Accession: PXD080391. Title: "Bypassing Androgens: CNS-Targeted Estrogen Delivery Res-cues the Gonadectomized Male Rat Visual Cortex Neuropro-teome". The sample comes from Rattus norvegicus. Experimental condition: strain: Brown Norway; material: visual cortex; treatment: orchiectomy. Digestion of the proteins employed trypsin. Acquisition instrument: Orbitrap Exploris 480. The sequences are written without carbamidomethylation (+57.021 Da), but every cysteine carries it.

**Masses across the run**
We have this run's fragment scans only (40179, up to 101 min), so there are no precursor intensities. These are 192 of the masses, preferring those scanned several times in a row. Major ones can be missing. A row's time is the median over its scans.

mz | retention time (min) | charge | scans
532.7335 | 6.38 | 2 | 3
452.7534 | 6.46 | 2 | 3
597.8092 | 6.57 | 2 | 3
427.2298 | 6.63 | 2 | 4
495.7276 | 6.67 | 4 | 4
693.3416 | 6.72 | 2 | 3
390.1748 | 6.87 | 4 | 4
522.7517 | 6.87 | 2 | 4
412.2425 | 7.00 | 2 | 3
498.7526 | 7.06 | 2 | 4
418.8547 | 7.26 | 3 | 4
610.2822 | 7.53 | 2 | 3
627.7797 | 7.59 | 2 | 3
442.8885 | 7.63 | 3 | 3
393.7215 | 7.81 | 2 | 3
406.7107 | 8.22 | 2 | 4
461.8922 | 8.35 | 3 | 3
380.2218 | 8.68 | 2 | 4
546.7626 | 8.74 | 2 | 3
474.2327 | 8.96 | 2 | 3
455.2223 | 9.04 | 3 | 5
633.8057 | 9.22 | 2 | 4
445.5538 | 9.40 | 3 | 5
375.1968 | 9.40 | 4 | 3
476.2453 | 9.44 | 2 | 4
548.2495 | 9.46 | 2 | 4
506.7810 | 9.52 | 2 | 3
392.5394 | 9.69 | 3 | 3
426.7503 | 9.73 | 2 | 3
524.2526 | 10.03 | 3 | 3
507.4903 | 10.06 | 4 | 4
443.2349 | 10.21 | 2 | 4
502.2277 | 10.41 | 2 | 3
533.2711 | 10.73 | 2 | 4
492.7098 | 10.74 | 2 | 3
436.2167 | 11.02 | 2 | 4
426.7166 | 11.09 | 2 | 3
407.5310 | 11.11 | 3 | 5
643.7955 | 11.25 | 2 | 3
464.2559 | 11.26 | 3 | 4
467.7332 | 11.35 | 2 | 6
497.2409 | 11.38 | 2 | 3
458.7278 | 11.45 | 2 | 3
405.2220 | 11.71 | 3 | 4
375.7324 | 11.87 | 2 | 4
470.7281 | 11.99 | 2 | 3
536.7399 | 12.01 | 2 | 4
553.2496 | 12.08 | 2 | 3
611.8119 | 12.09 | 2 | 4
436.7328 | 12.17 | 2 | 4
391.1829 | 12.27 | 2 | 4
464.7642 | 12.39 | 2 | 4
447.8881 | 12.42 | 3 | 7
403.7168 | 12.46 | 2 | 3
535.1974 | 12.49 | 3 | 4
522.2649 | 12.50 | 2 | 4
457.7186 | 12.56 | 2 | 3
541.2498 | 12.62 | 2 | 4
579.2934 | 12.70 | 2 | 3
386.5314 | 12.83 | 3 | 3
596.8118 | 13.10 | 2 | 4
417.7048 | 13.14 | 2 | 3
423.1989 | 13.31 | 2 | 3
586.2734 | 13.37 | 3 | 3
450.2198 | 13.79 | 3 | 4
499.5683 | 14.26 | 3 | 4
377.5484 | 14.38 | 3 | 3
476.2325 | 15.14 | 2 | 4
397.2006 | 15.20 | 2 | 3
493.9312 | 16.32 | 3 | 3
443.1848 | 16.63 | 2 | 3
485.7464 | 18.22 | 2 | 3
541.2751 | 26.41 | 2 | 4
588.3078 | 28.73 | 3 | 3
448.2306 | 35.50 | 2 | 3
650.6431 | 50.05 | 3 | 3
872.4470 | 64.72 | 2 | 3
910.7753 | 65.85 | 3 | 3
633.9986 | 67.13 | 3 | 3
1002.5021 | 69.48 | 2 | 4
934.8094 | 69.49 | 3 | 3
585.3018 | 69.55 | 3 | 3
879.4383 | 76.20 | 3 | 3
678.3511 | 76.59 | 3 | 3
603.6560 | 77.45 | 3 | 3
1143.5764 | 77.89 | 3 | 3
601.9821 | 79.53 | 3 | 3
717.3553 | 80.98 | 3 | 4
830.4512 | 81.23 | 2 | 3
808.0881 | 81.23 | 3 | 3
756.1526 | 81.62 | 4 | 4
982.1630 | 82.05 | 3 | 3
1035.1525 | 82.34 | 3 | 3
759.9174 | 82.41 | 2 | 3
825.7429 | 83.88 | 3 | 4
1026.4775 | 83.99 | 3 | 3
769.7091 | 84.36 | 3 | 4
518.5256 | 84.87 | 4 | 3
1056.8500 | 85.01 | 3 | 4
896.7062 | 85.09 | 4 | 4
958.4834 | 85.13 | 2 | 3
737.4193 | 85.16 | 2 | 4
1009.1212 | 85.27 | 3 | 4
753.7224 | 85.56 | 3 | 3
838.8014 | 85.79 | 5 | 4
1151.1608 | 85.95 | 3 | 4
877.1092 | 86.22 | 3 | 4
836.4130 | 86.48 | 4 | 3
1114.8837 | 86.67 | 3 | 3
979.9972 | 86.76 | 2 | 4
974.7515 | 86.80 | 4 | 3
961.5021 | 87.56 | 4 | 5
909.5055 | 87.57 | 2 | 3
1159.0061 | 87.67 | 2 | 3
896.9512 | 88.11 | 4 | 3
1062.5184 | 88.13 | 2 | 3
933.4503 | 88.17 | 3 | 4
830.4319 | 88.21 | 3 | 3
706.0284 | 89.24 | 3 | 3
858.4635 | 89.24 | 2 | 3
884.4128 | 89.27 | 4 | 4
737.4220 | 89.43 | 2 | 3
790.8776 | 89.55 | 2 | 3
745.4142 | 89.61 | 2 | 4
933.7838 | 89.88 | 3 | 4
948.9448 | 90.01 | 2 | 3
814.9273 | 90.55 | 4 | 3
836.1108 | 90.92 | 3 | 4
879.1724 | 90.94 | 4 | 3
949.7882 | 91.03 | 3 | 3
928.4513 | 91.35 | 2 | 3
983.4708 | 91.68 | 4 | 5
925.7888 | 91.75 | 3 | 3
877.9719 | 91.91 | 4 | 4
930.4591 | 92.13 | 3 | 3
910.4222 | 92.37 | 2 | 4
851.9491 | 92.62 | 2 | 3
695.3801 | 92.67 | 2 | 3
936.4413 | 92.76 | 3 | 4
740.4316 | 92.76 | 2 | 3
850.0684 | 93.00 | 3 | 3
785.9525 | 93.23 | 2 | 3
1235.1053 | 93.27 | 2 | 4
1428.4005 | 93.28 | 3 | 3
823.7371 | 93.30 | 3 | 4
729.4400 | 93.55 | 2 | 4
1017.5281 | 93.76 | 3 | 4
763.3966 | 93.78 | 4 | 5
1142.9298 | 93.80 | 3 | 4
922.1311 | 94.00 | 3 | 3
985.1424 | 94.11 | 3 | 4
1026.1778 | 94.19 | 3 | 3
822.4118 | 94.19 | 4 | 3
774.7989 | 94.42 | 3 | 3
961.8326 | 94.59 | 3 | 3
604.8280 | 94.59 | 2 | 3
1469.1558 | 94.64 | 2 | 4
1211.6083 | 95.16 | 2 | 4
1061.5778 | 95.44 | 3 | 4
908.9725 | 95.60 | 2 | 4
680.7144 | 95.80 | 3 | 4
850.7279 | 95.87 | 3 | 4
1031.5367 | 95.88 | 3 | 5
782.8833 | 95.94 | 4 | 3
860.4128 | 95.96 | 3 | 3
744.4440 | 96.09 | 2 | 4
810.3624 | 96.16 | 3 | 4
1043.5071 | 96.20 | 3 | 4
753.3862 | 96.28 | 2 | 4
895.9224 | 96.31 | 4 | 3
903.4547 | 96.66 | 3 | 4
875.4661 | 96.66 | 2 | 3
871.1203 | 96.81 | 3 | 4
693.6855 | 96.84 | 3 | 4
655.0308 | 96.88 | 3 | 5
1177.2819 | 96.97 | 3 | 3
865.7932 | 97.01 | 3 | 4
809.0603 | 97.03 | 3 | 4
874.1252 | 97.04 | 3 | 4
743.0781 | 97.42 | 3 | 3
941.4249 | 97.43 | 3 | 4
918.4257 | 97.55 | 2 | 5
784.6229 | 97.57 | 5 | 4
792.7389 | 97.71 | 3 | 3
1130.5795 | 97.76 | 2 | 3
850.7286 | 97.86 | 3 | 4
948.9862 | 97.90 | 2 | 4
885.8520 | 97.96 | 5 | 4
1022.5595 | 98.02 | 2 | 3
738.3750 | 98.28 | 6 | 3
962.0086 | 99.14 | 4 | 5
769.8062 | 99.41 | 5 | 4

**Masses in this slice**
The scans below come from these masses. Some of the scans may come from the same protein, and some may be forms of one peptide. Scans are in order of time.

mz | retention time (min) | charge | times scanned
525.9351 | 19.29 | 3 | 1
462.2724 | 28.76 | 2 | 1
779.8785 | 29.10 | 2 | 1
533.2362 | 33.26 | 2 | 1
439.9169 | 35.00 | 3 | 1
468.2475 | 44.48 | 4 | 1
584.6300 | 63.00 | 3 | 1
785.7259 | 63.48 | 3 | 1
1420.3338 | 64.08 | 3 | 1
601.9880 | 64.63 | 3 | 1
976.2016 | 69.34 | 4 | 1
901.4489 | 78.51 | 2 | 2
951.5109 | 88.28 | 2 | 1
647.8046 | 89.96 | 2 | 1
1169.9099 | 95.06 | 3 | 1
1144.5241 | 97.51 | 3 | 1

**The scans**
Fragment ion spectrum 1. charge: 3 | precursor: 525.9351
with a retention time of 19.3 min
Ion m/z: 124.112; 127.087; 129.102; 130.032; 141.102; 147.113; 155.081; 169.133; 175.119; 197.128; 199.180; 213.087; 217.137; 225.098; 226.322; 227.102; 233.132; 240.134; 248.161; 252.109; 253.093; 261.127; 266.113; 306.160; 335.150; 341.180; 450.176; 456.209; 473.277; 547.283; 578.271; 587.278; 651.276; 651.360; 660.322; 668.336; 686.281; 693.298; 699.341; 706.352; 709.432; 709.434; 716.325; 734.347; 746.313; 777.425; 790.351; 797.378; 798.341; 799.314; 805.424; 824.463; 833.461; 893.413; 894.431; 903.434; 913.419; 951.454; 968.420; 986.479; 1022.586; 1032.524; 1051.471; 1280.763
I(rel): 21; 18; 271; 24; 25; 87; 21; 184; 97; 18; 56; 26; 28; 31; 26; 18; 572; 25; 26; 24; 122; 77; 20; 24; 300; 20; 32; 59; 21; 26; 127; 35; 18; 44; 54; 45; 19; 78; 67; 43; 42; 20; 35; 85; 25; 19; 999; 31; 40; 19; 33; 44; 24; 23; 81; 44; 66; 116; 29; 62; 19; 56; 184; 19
Peak labels: y1+ = 175.12, y5+ = 547.28, y8+ = 893.41, y13++ = 660.32, b2-NH3+ = 240.13
First choice: KQPGSGKNTMGDLSR
Confidence: 0.90
Other possibilities: nothing close
From: Neuronal pentraxin-1 (Nptx1, P47971)
Apparently also in the isolation window: M(ox)LPDKDCR (2+, m/z 525.74): b2+ = 261.13, y2+ = 335.15, y3+ = 450.18, y4+ = 578.27, y5+ = 693.30, b6+ = 716.33, y6+ = 790.35, y7+ = 903.43

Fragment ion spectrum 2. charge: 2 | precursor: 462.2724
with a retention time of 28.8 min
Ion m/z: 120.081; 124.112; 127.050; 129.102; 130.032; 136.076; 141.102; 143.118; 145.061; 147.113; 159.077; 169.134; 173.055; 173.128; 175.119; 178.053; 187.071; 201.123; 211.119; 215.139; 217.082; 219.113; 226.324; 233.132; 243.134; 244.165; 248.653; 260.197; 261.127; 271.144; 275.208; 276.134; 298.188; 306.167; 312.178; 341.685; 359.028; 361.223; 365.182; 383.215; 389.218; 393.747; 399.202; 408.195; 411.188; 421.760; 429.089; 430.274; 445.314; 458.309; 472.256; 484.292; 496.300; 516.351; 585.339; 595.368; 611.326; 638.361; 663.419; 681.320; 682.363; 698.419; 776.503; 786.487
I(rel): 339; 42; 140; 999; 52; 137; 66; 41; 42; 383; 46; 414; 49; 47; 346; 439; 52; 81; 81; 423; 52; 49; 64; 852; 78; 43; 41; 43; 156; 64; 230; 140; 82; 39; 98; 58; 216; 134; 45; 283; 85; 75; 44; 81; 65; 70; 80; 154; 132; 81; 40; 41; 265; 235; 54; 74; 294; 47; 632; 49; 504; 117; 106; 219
Peak labels: y1+ = 147.11, y2+ = 275.21, y4+ = 445.31, y5+ = 516.35, y6+ = 663.42, y7+ = 776.50, b2+ = 261.13, b3+ = 408.20, b7++ = 389.22, y1-H2O+ = 129.10, b5-CH4SO+ = 472.26, b6-CH4SO+ = 585.34, a2+ = 233.13, prec-CH4SO++ = 430.27, int FAG = 276.13, Imm-F = 120.08
First choice: M(ox)IFAGIKK
Confidence: 0.80
Other possibilities: M(ox)IFAGKIK (0.10)
Another sequence also explains some of the peaks.
From: Cytochrome c, somatic (Cycs, P62898) (or a close relative), if the peptide is right

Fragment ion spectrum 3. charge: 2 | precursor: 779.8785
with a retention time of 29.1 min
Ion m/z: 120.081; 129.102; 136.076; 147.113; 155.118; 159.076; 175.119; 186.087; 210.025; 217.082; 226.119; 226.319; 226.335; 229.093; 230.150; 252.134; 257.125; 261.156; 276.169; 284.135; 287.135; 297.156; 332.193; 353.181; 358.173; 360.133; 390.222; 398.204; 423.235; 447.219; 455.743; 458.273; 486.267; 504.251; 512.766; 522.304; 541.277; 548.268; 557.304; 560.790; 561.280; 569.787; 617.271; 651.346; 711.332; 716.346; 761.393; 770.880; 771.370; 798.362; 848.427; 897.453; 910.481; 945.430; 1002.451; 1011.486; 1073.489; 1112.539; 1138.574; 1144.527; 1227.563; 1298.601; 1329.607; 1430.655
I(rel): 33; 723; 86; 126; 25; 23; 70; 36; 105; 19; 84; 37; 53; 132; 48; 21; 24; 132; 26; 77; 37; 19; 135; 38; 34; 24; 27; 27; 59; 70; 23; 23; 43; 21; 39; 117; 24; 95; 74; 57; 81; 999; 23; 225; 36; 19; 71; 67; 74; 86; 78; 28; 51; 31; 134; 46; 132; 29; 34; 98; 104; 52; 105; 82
Peak labels: y1+ = 147.11, y2+ = 261.16, y3+ = 332.19, y4+ = 447.22, y5+ = 548.27, y6+ = 711.33, y7+ = 798.36, y8+ = 945.43, y9+ = 1002.45, y10+ = 1073.49, y11+ = 1144.53, y13+ = 1329.61, y14+ = 1430.66, b2+ = 230.15, b5+ = 486.27, b6+ = 557.30, b8+ = 761.39, b9+ = 848.43, b10+ = 1011.49, b11+ = 1112.54, b12+ = 1227.56, b13+ = 1298.60, y1-H2O+ = 129.10, b4-NH3+ = 398.20, a5+ = 458.27, prec-H2O++ = 770.88, prec-NH3++ = 771.37, int GQA = 257.13, int TGQ = 287.14, int TGQA = 358.17, Imm-F = 120.08, Imm-Y = 136.08
First choice: KTGQAAGFSYTDANK
Confidence: 0.99
Other possibilities: nothing close
From: Cytochrome c, somatic (Cycs, P62898)

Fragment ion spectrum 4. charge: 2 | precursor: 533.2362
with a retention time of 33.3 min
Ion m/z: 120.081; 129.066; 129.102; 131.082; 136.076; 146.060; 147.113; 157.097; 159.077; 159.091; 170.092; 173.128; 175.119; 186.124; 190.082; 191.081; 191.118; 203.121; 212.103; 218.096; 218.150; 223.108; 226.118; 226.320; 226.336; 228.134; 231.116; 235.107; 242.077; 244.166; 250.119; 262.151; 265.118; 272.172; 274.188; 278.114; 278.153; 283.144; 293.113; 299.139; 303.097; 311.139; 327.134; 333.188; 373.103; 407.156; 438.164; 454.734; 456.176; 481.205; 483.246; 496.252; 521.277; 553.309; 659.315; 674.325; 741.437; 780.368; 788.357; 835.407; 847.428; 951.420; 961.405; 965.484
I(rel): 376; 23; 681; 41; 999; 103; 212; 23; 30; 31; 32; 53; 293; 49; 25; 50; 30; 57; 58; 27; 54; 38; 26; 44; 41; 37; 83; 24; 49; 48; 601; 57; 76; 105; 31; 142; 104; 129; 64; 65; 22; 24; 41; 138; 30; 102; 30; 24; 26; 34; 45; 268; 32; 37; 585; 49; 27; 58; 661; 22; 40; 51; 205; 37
Peak labels: y1+ = 175.12, y2+ = 262.15, y3+ = 333.19, y4+ = 496.25, y5+ = 659.32, y6+ = 788.36, y7+ = 951.42, b2+ = 278.11, b3+ = 407.16, a2+ = 250.12, int AS-CO = 131.08, int AS = 159.08, int YA = 235.11, int YE-CO = 265.12, int YE = 293.11, int YY-CO = 299.14, int YY = 327.13, int YEY-H2O = 438.16, int YEY = 456.18, Imm-Y = 136.08
First choice: NYEYYASR
Confidence: 0.99
Other possibilities: nothing close
From: 3'(2'),5'-bisphosphate nucleotidase 1 (Bpnt1, Q9Z1N4)

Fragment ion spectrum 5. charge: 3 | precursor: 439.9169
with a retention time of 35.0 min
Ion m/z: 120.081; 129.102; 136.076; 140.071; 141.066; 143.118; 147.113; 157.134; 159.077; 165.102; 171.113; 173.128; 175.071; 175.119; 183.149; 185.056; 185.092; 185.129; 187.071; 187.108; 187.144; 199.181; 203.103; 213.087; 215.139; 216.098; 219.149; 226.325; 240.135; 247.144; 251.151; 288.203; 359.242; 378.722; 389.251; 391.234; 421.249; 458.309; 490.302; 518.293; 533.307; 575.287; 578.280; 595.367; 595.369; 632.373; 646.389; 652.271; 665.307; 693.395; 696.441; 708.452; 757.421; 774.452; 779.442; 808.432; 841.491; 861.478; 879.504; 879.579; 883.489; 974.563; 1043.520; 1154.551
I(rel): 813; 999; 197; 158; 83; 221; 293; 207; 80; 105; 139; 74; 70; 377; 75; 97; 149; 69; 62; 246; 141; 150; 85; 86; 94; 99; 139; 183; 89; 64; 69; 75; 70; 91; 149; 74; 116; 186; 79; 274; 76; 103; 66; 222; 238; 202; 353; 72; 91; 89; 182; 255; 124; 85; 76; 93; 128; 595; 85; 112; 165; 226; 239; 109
Peak labels: y1+ = 175.12, y2+ = 288.20, y3+ = 389.25, y4+ = 518.29, y5+ = 646.39, y6+ = 774.45, y7+ = 861.48, y8+ = 974.56, y6-NH3+ = 757.42, y6-H2O++ = 378.72, b2-H2O+ = 213.09, a2+ = 203.10
First choice: ETILSQKETIR
Confidence: 0.99
Other possibilities: nothing close
From: Neuronal pentraxin-1 (Nptx1, P47971)
Apparently also in the isolation window: AVLHVALR (2+, m/z 439.78): b2+ = 171.11, y3+ = 359.24, y4+ = 458.31, y5+ = 595.37, y6+ = 708.45

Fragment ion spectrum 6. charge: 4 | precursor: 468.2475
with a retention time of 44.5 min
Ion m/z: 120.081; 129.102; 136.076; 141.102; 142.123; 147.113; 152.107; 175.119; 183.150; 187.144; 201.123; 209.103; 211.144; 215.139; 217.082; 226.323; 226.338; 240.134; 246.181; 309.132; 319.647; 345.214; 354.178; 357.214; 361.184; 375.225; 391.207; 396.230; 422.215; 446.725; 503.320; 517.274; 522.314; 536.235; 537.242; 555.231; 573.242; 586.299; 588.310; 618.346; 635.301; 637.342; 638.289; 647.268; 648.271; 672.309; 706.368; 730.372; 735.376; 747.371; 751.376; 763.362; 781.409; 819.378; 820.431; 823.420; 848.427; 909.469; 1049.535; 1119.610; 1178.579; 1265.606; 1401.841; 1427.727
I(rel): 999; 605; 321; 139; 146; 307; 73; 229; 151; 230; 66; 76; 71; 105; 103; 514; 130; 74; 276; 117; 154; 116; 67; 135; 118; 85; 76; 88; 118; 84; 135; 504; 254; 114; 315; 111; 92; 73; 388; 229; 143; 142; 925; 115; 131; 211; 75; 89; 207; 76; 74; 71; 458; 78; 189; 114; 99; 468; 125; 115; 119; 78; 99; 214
Peak labels: y1+ = 147.11, y2+ = 246.18, y3+ = 375.23, y4+ = 503.32, y5+ = 618.35, y6+ = 781.41, y6++ = 391.21, y7+ = 909.47, y9+ = 1119.61, y12+ = 1427.73, y15+++ = 586.30, b2+ = 215.14, b7+ = 751.38, b8+ = 848.43, y1-H2O+ = 129.10, y3-H2O+ = 357.21, y7-NH3++ = 446.73, a2+ = 187.14, a8+ = 820.43, int HGN = 309.13, int IHGN = 422.22, int YDKE = 536.24, Imm-Y = 136.08
First choice: LTDIHGNPLQYDKEVK
Confidence: 0.99
Other possibilities: nothing close
From: 3'(2'),5'-bisphosphate nucleotidase 1 (Bpnt1, Q9Z1N4)

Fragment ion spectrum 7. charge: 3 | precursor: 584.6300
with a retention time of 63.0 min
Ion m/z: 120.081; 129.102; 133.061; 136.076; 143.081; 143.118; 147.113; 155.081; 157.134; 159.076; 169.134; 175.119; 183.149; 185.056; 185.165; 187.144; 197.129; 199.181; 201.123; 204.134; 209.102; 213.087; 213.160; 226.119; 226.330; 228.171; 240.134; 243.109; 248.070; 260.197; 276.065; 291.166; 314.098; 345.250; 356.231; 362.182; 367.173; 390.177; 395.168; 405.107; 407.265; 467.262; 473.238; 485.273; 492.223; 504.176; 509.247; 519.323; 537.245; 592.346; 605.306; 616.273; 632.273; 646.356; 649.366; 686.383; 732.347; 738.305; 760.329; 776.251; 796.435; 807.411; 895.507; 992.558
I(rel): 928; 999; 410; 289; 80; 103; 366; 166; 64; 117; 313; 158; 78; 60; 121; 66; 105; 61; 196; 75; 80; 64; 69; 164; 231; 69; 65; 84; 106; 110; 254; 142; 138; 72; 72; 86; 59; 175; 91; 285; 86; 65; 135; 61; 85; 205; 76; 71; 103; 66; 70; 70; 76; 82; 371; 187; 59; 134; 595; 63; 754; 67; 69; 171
Peak labels: y1+ = 147.11, y2+ = 260.20, y3+ = 407.27, y3++ = 204.13, y5+ = 592.35, y6+ = 649.37, y7+ = 796.44, y8+ = 895.51, y9+ = 992.56, b2+ = 276.07, b3+ = 405.11, b4+ = 504.18, b5+ = 632.27, b6+ = 760.33, y1-H2O+ = 129.10, a2+ = 248.07, int PV-CO = 169.13, int PV = 197.13, int QP = 226.12, int VK = 228.17, int GAN = 243.11, int VKQ = 356.23, int FGAN = 390.18, int EVKQ = 485.27, Imm-F = 120.08
First choice: DCEVKQPVFGANFIK
Confidence: 0.99
Other possibilities: nothing close
From: WW domain-binding protein 2 (Wbp2, Q8R478)

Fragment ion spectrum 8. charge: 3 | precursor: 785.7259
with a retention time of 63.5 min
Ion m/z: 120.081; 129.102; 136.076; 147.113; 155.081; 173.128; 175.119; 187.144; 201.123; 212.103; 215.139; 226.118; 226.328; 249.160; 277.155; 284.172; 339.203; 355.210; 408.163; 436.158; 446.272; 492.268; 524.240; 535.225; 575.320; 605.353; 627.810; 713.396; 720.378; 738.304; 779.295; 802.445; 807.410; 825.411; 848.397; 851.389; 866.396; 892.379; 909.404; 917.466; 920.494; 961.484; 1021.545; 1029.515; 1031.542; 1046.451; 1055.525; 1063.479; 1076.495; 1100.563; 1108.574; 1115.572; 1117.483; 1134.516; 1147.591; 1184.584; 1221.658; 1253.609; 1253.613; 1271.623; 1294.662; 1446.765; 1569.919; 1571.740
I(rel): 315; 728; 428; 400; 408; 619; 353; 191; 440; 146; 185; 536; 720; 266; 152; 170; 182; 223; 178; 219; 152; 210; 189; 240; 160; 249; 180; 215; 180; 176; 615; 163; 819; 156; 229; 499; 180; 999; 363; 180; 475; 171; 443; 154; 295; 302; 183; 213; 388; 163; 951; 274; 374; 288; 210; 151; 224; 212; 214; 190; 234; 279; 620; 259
Peak labels: y1+ = 175.12, y6+ = 713.40, y9+ = 1029.52, y10+ = 1100.56, y14-H2O+ = 1571.74, b4-H2O+ = 408.16
First choice: SHSNKLVTDCIAAMNPDNVLR
Confidence: 0.60
Other possibilities: something unlisted (0.40)
From: 3'(2'),5'-bisphosphate nucleotidase 1 (Bpnt1, Q9Z1N4), if the peptide is right

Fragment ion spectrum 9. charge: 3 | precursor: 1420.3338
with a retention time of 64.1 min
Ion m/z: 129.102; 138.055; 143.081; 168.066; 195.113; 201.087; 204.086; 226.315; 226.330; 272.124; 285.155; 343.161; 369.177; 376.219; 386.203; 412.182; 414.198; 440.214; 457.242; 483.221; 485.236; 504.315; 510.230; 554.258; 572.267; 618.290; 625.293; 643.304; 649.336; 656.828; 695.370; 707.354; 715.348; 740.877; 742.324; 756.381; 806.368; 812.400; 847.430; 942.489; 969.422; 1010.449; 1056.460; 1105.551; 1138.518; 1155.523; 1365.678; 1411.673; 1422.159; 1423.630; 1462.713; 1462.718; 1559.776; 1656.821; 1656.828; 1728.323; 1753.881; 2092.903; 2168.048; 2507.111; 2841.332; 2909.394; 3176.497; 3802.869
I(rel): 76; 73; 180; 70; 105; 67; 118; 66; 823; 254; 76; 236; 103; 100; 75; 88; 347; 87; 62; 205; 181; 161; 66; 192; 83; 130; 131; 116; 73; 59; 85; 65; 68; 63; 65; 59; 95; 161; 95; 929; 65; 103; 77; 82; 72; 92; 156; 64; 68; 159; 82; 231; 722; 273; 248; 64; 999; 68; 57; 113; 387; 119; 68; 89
Peak labels: y3+ = 376.22, y4+ = 504.32, y8+ = 942.49, y9+ = 1105.55, y11+ = 1365.68, y12+ = 1462.72, y13+ = 1559.78, y14+ = 1656.83, y15+ = 1753.88, y28+ = 3176.50, b2+ = 143.08, b3+ = 272.12, b4+ = 343.16, b5+ = 414.20, b6+ = 485.24, b7+ = 572.27, b8+ = 643.30, b9+ = 806.37, b10+ = 969.42, b20+ = 2092.90, b7-H2O+ = 554.26, b8-H2O+ = 625.29, a5+ = 386.20, a6+ = 457.24, int PP = 195.11, int AE = 201.09, int PPPYY = 618.29, int PPPPPY = 649.34, int PPEDKK = 695.37, int PPPPYY = 715.35
First choice: AAEAAASAYYNPGNPHNVYMPTSQPPPPPYYPPEDKKTQ
Confidence: 0.99
Other possibilities: nothing close
From: WW domain-binding protein 2 (Wbp2, Q8R478)

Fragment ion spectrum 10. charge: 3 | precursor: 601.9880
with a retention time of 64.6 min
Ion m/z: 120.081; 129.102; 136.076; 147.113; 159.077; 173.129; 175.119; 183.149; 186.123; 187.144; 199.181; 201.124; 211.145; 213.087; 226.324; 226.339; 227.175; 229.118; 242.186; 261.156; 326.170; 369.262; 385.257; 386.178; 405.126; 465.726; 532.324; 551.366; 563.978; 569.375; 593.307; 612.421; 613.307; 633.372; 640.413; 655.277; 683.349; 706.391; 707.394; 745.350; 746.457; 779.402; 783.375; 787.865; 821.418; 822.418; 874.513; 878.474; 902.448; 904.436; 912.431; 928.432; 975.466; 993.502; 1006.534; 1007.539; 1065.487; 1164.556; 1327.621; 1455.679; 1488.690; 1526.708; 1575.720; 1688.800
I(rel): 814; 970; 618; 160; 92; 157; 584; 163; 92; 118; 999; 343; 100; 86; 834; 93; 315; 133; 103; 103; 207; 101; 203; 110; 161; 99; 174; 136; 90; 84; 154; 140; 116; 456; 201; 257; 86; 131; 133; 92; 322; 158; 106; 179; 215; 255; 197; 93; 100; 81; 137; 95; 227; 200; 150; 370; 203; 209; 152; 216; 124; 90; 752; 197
Peak labels: y1+ = 175.12, y3+ = 385.26, y4+ = 532.32, y5+ = 633.37, y6+ = 746.46, y7+ = 874.51, b3+ = 386.18, b6+ = 655.28, b7+ = 783.38, b8++ = 465.73, b8-H2O+ = 912.43, Imm-F = 120.08
First choice: DNRPGDKFQLTFPLR
Confidence: 0.99
Other possibilities: nothing close
From: Neuronal pentraxin-1 (Nptx1, P47971)
Apparently also in the isolation window: ILSSDDYGKDLTSVMR (3+, m/z 600.63): b2+ = 227.18, y5+ = 593.31, y6+ = 706.39, y7+ = 821.42, y9+ = 1006.53

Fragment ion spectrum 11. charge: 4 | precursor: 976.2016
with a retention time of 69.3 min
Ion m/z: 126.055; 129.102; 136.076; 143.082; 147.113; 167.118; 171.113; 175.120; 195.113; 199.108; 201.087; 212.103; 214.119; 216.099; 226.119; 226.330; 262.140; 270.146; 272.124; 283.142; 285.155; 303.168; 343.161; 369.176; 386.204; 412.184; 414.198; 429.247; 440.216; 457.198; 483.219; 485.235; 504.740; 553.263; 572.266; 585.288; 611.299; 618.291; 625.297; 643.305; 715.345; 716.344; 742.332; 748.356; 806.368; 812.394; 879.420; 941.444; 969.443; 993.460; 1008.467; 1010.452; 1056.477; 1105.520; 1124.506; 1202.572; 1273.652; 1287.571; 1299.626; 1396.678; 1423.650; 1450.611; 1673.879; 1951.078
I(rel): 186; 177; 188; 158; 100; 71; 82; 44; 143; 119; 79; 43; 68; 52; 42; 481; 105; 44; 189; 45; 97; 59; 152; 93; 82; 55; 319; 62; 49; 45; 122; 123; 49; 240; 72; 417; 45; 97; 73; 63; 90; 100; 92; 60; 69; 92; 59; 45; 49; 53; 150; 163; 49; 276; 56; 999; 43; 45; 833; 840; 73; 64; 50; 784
Relative to scan 9, the neutral mass is about 357.20 Da lighter. Recurring here: scan 9's b2+, b3+, b4+, b5+, b6+, b7+, b8+ and b9+. Shifted by that mass: scan 9's y4+ to 147.11 (y1+ here), y8+ to 585.29 (y5+ here), y9+ to 748.36 (y6+ here), y11+ to 1008.47 (y8+ here), y12+ to 1105.52 (y9+ here).
Peak labels: y1+ = 147.11, y2+ = 262.14, y5+ = 585.29, y6+ = 748.36, y8+ = 1008.47, y8++ = 504.74, y9+ = 1105.52, y9++ = 553.26, y10+ = 1202.57, y11+ = 1299.63, y12+ = 1396.68, b2+ = 143.08, b3+ = 272.12, b4+ = 343.16, b5+ = 414.20, b6+ = 485.24, b7+ = 572.27, b8+ = 643.31, b9+ = 806.37, y1-H2O+ = 129.10, b8-H2O+ = 625.30, a5+ = 386.20, int PP-CO = 167.12, int PT-CO = 171.11, int PP = 195.11, int PT = 199.11, int AE = 201.09, int NP = 212.10, int NV = 214.12, int SQ = 216.10, int QP = 226.12, int PPPYY = 618.29, int PPPPYY = 715.35, int PHNVYM = 742.33, Imm-Y = 136.08
First choice: AAEAAASAYYNPGNPHNVYMPTSQPPPPPYYPPEDK
Confidence: 0.99
Other possibilities: nothing close
From: WW domain-binding protein 2 (Wbp2, Q8R478)

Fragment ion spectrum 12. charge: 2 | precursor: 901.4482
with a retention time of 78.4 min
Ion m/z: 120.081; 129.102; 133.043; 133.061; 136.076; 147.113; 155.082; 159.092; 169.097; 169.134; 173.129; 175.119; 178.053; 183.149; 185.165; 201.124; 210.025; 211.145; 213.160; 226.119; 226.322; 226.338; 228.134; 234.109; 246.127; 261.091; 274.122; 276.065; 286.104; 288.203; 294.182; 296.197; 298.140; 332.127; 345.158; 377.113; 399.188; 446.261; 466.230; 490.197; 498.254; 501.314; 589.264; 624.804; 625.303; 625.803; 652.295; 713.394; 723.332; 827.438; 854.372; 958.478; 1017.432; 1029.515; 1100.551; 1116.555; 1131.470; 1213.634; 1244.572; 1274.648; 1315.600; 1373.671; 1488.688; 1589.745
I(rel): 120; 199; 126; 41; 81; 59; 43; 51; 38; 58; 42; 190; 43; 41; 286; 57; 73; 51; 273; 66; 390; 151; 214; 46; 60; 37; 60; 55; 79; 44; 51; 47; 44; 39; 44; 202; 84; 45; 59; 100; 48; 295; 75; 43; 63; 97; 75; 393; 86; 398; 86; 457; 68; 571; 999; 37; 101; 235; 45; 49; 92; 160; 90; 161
Peak labels: y1+ = 175.12, y2+ = 288.20, y4+ = 501.31, y6+ = 713.39, y7+ = 827.44, y8+ = 958.48, y9+ = 1029.52, y10+ = 1100.55, y11+ = 1213.63, y12+ = 1373.67, y13+ = 1488.69, y14+ = 1589.75, b2+ = 213.16, b5+ = 589.26, b3-H2O+ = 296.20, a2+ = 185.17, int VT-CO = 173.13, int VT = 201.12, int CI-CO = 246.13, int CI = 274.12, int DC = 276.07, int CIA = 345.16, int TDC = 377.11, int TDCI = 490.20, Imm-C(cam) = 133.04
First choice: LVTDCIAAMNPDNVLR
Confidence: 0.99
Other possibilities: nothing close
From: 3'(2'),5'-bisphosphate nucleotidase 1 (Bpnt1, Q9Z1N4)
Apparently also in the isolation window: LNMEAINYMAADGDFK (2+, m/z 901.91): y1+ = 147.11, b2+ = 228.13, y2+ = 294.18, y4+ = 466.23, y6+ = 652.30, y7+ = 723.33, y8+ = 854.37, y9+ = 1017.43, y10+ = 1131.47, y12+ = 1315.60

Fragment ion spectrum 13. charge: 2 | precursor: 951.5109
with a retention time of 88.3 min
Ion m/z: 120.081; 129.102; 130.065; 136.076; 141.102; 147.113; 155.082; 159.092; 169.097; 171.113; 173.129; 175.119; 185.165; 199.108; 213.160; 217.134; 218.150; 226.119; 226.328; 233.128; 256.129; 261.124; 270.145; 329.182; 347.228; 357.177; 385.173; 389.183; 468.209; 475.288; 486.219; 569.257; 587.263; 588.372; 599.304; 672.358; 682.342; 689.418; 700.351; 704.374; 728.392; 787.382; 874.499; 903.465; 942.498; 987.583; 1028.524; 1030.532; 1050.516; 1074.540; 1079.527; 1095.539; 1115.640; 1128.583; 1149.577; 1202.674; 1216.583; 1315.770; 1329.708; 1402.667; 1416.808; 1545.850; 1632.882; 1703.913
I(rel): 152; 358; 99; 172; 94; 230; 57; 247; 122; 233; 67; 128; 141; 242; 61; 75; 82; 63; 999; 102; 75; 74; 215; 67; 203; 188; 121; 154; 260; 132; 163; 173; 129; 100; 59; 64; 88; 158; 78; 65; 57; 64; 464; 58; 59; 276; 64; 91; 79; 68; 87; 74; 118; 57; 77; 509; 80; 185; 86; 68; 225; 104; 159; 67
Peak labels: y1+ = 147.11, y3+ = 347.23, y4+ = 475.29, y5+ = 588.37, y6+ = 689.42, y8+ = 874.50, y9+ = 987.58, y10+ = 1115.64, y11+ = 1202.67, y13+ = 1416.81, y14+ = 1545.85, y15+ = 1632.88, y16+ = 1703.91, b2+ = 199.11, b3+ = 270.15, b4+ = 357.18, b5+ = 486.22, b6+ = 587.26, b7+ = 700.35, b8+ = 787.38, b10+ = 1028.52, y1-H2O+ = 129.10, b5-H2O+ = 468.21, b6-H2O+ = 569.26, b7-H2O+ = 682.34, a2+ = 171.11, a4+ = 329.18, a7+ = 672.36, prec-H2O++ = 942.50, int PA-CO = 141.10, int PA = 169.10, int PAS = 256.13, int PASE = 385.17, int PASETL = 599.30
First choice: TPASETLSQLGQTLQSLK
Confidence: 0.99
Other possibilities: nothing close
From: Neuronal pentraxin-1 (Nptx1, P47971)

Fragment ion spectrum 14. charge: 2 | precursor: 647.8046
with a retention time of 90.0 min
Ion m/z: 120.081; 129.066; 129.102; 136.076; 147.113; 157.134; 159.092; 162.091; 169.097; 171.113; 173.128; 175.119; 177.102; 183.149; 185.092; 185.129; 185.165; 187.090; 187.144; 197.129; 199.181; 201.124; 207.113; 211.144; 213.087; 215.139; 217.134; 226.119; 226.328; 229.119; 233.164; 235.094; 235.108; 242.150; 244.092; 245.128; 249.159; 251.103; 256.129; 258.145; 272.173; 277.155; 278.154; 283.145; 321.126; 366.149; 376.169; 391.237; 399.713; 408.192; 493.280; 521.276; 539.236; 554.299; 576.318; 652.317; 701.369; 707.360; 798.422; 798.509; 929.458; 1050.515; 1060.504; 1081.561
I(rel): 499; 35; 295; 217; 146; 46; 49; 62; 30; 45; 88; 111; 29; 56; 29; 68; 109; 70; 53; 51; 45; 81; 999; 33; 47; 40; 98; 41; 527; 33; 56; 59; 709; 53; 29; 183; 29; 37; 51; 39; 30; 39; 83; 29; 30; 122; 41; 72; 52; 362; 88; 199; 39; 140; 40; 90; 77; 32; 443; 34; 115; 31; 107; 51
Peak labels: y1+ = 147.11, y2+ = 278.15, y3+ = 391.24, y4+ = 554.30, y5+ = 701.37, y6+ = 798.42, y6++ = 399.71, y7+ = 929.46, y8+ = 1060.50, b2+ = 235.11, b3+ = 366.15, y1-H2O+ = 129.10, a2+ = 207.11, int PF-CO = 217.13, int PF = 245.13, int YL-CO = 249.16, int YL = 277.16, int MPF = 376.17, int PFY = 408.19, int PFYL = 521.28, int MPFY = 539.24, int PFYLM = 652.32, Imm-F = 120.08, Imm-Y = 136.08
First choice: SFMMPFYLMK
Confidence: 0.99
Other possibilities: nothing close
From: WW domain-binding protein 2 (Wbp2, Q8R478)

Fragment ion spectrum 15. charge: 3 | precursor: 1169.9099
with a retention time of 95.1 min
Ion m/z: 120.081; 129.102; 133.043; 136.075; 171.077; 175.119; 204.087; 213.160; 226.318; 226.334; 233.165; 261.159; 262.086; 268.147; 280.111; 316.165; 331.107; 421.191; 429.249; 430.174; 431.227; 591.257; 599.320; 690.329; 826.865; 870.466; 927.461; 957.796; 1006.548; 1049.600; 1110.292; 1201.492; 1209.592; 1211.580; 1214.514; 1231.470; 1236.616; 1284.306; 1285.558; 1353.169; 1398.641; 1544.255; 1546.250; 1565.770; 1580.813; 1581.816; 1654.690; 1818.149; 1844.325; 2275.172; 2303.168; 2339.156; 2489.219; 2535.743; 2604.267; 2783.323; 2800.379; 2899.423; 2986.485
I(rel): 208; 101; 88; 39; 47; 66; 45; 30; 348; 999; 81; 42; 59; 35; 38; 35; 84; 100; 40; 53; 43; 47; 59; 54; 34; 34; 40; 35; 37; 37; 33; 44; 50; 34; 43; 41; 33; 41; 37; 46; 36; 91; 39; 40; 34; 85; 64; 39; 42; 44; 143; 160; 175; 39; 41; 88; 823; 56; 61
Peak labels: y1+ = 175.12, y20++ = 1006.55, y22+ = 2303.17, y23++ = 1209.59, y24+ = 2489.22, y25+ = 2604.27, y27+ = 2800.38, y28+ = 2899.42, y29+ = 2986.49, y30++ = 1544.26, b2+ = 261.16, b3+ = 421.19, y24-NH3++ = 1236.62, y27-NH3+ = 2783.32, b5-H2O+ = 591.26, b6-H2O+ = 690.33, a2+ = 233.17, int VL = 213.16, int CT = 262.09, Imm-F = 120.08, Imm-C(cam) = 133.04
First choice: FICTSVPVDADMCAASVAAGGAEELRSNVLQLR
Confidence: 0.90
Other possibilities: nothing close
From: Neuronal pentraxin-1 (Nptx1, P47971)

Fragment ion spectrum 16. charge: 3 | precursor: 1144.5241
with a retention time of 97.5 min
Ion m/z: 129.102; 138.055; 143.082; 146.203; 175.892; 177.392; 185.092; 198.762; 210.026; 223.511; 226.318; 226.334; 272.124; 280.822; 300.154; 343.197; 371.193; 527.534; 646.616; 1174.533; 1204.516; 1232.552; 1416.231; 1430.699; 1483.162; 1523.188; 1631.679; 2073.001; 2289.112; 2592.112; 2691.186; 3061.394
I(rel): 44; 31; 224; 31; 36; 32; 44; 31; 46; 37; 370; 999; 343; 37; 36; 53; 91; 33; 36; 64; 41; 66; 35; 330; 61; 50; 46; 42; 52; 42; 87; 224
Peak labels: y10+ = 1430.70, y17+ = 2073.00, y19++ = 1174.53, y21+ = 2592.11, y22+ = 2691.19, y26+ = 3061.39, b2+ = 143.08, b3+ = 272.12, b4+ = 371.19, a4+ = 343.20, int AEV = 300.15
First choice: AAEVPSSVVEDCDNVVTGGDPFYDRFPWFR
Confidence: 0.90
Other possibilities: nothing close
From: Kinesin-like protein KIF1A (Kif1a, F1M4A4)

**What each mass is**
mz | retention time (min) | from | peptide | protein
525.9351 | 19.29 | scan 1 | KQPGSGKNTMGDLSR | Nptx1
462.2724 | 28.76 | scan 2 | M(ox)IFAGIKK (uncertain) | Cycs (or a close relative), if the peptide is right
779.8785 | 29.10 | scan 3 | KTGQAAGFSYTDANK | Cycs
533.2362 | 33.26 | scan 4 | NYEYYASR | Bpnt1
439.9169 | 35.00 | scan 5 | ETILSQKETIR | Nptx1
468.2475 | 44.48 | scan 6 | LTDIHGNPLQYDKEVK | Bpnt1
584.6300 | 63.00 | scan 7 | DCEVKQPVFGANFIK | Wbp2
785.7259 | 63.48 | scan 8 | SHSNKLVTDCIAAMNPDNVLR (uncertain) | Bpnt1, if the peptide is right
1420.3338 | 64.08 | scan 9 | AAEAAASAYYNPGNPHNVYMPTSQPPPPPYYPPEDKKTQ | Wbp2
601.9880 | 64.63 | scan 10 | DNRPGDKFQLTFPLR | Nptx1
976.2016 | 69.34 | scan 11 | AAEAAASAYYNPGNPHNVYMPTSQPPPPPYYPPEDK | Wbp2
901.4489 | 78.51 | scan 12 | LVTDCIAAMNPDNVLR | Bpnt1
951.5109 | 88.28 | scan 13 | TPASETLSQLGQTLQSLK | Nptx1
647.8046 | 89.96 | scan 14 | SFMMPFYLMK | Wbp2
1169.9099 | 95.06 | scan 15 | FICTSVPVDADMCAASVAAGGAEELRSNVLQLR | Nptx1
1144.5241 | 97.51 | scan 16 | AAEVPSSVVEDCDNVVTGGDPFYDRFPWFR | Kif1a

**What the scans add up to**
- Scans 1, 5, 10, 13 and 15: 5 peptides of Neuronal pentraxin-1 (Nptx1, P47971). These scans cover residues 30-62, 70-80, 109-141 and 221-235 of its 432 residues.
- Scans 4, 6 and 12: 3 peptides of 3'(2'),5'-bisphosphate nucleotidase 1 (Bpnt1, Q9Z1N4). These scans cover residues 202-217, 262-277 and 290-297 of its 308 residues. Scan 8 may belong here too.
- Scans 7, 9, 11 and 14: 4 peptides of WW domain-binding protein 2 (Wbp2, Q8R478). These scans cover residues 69-93 and 224-262 of its 262 residues.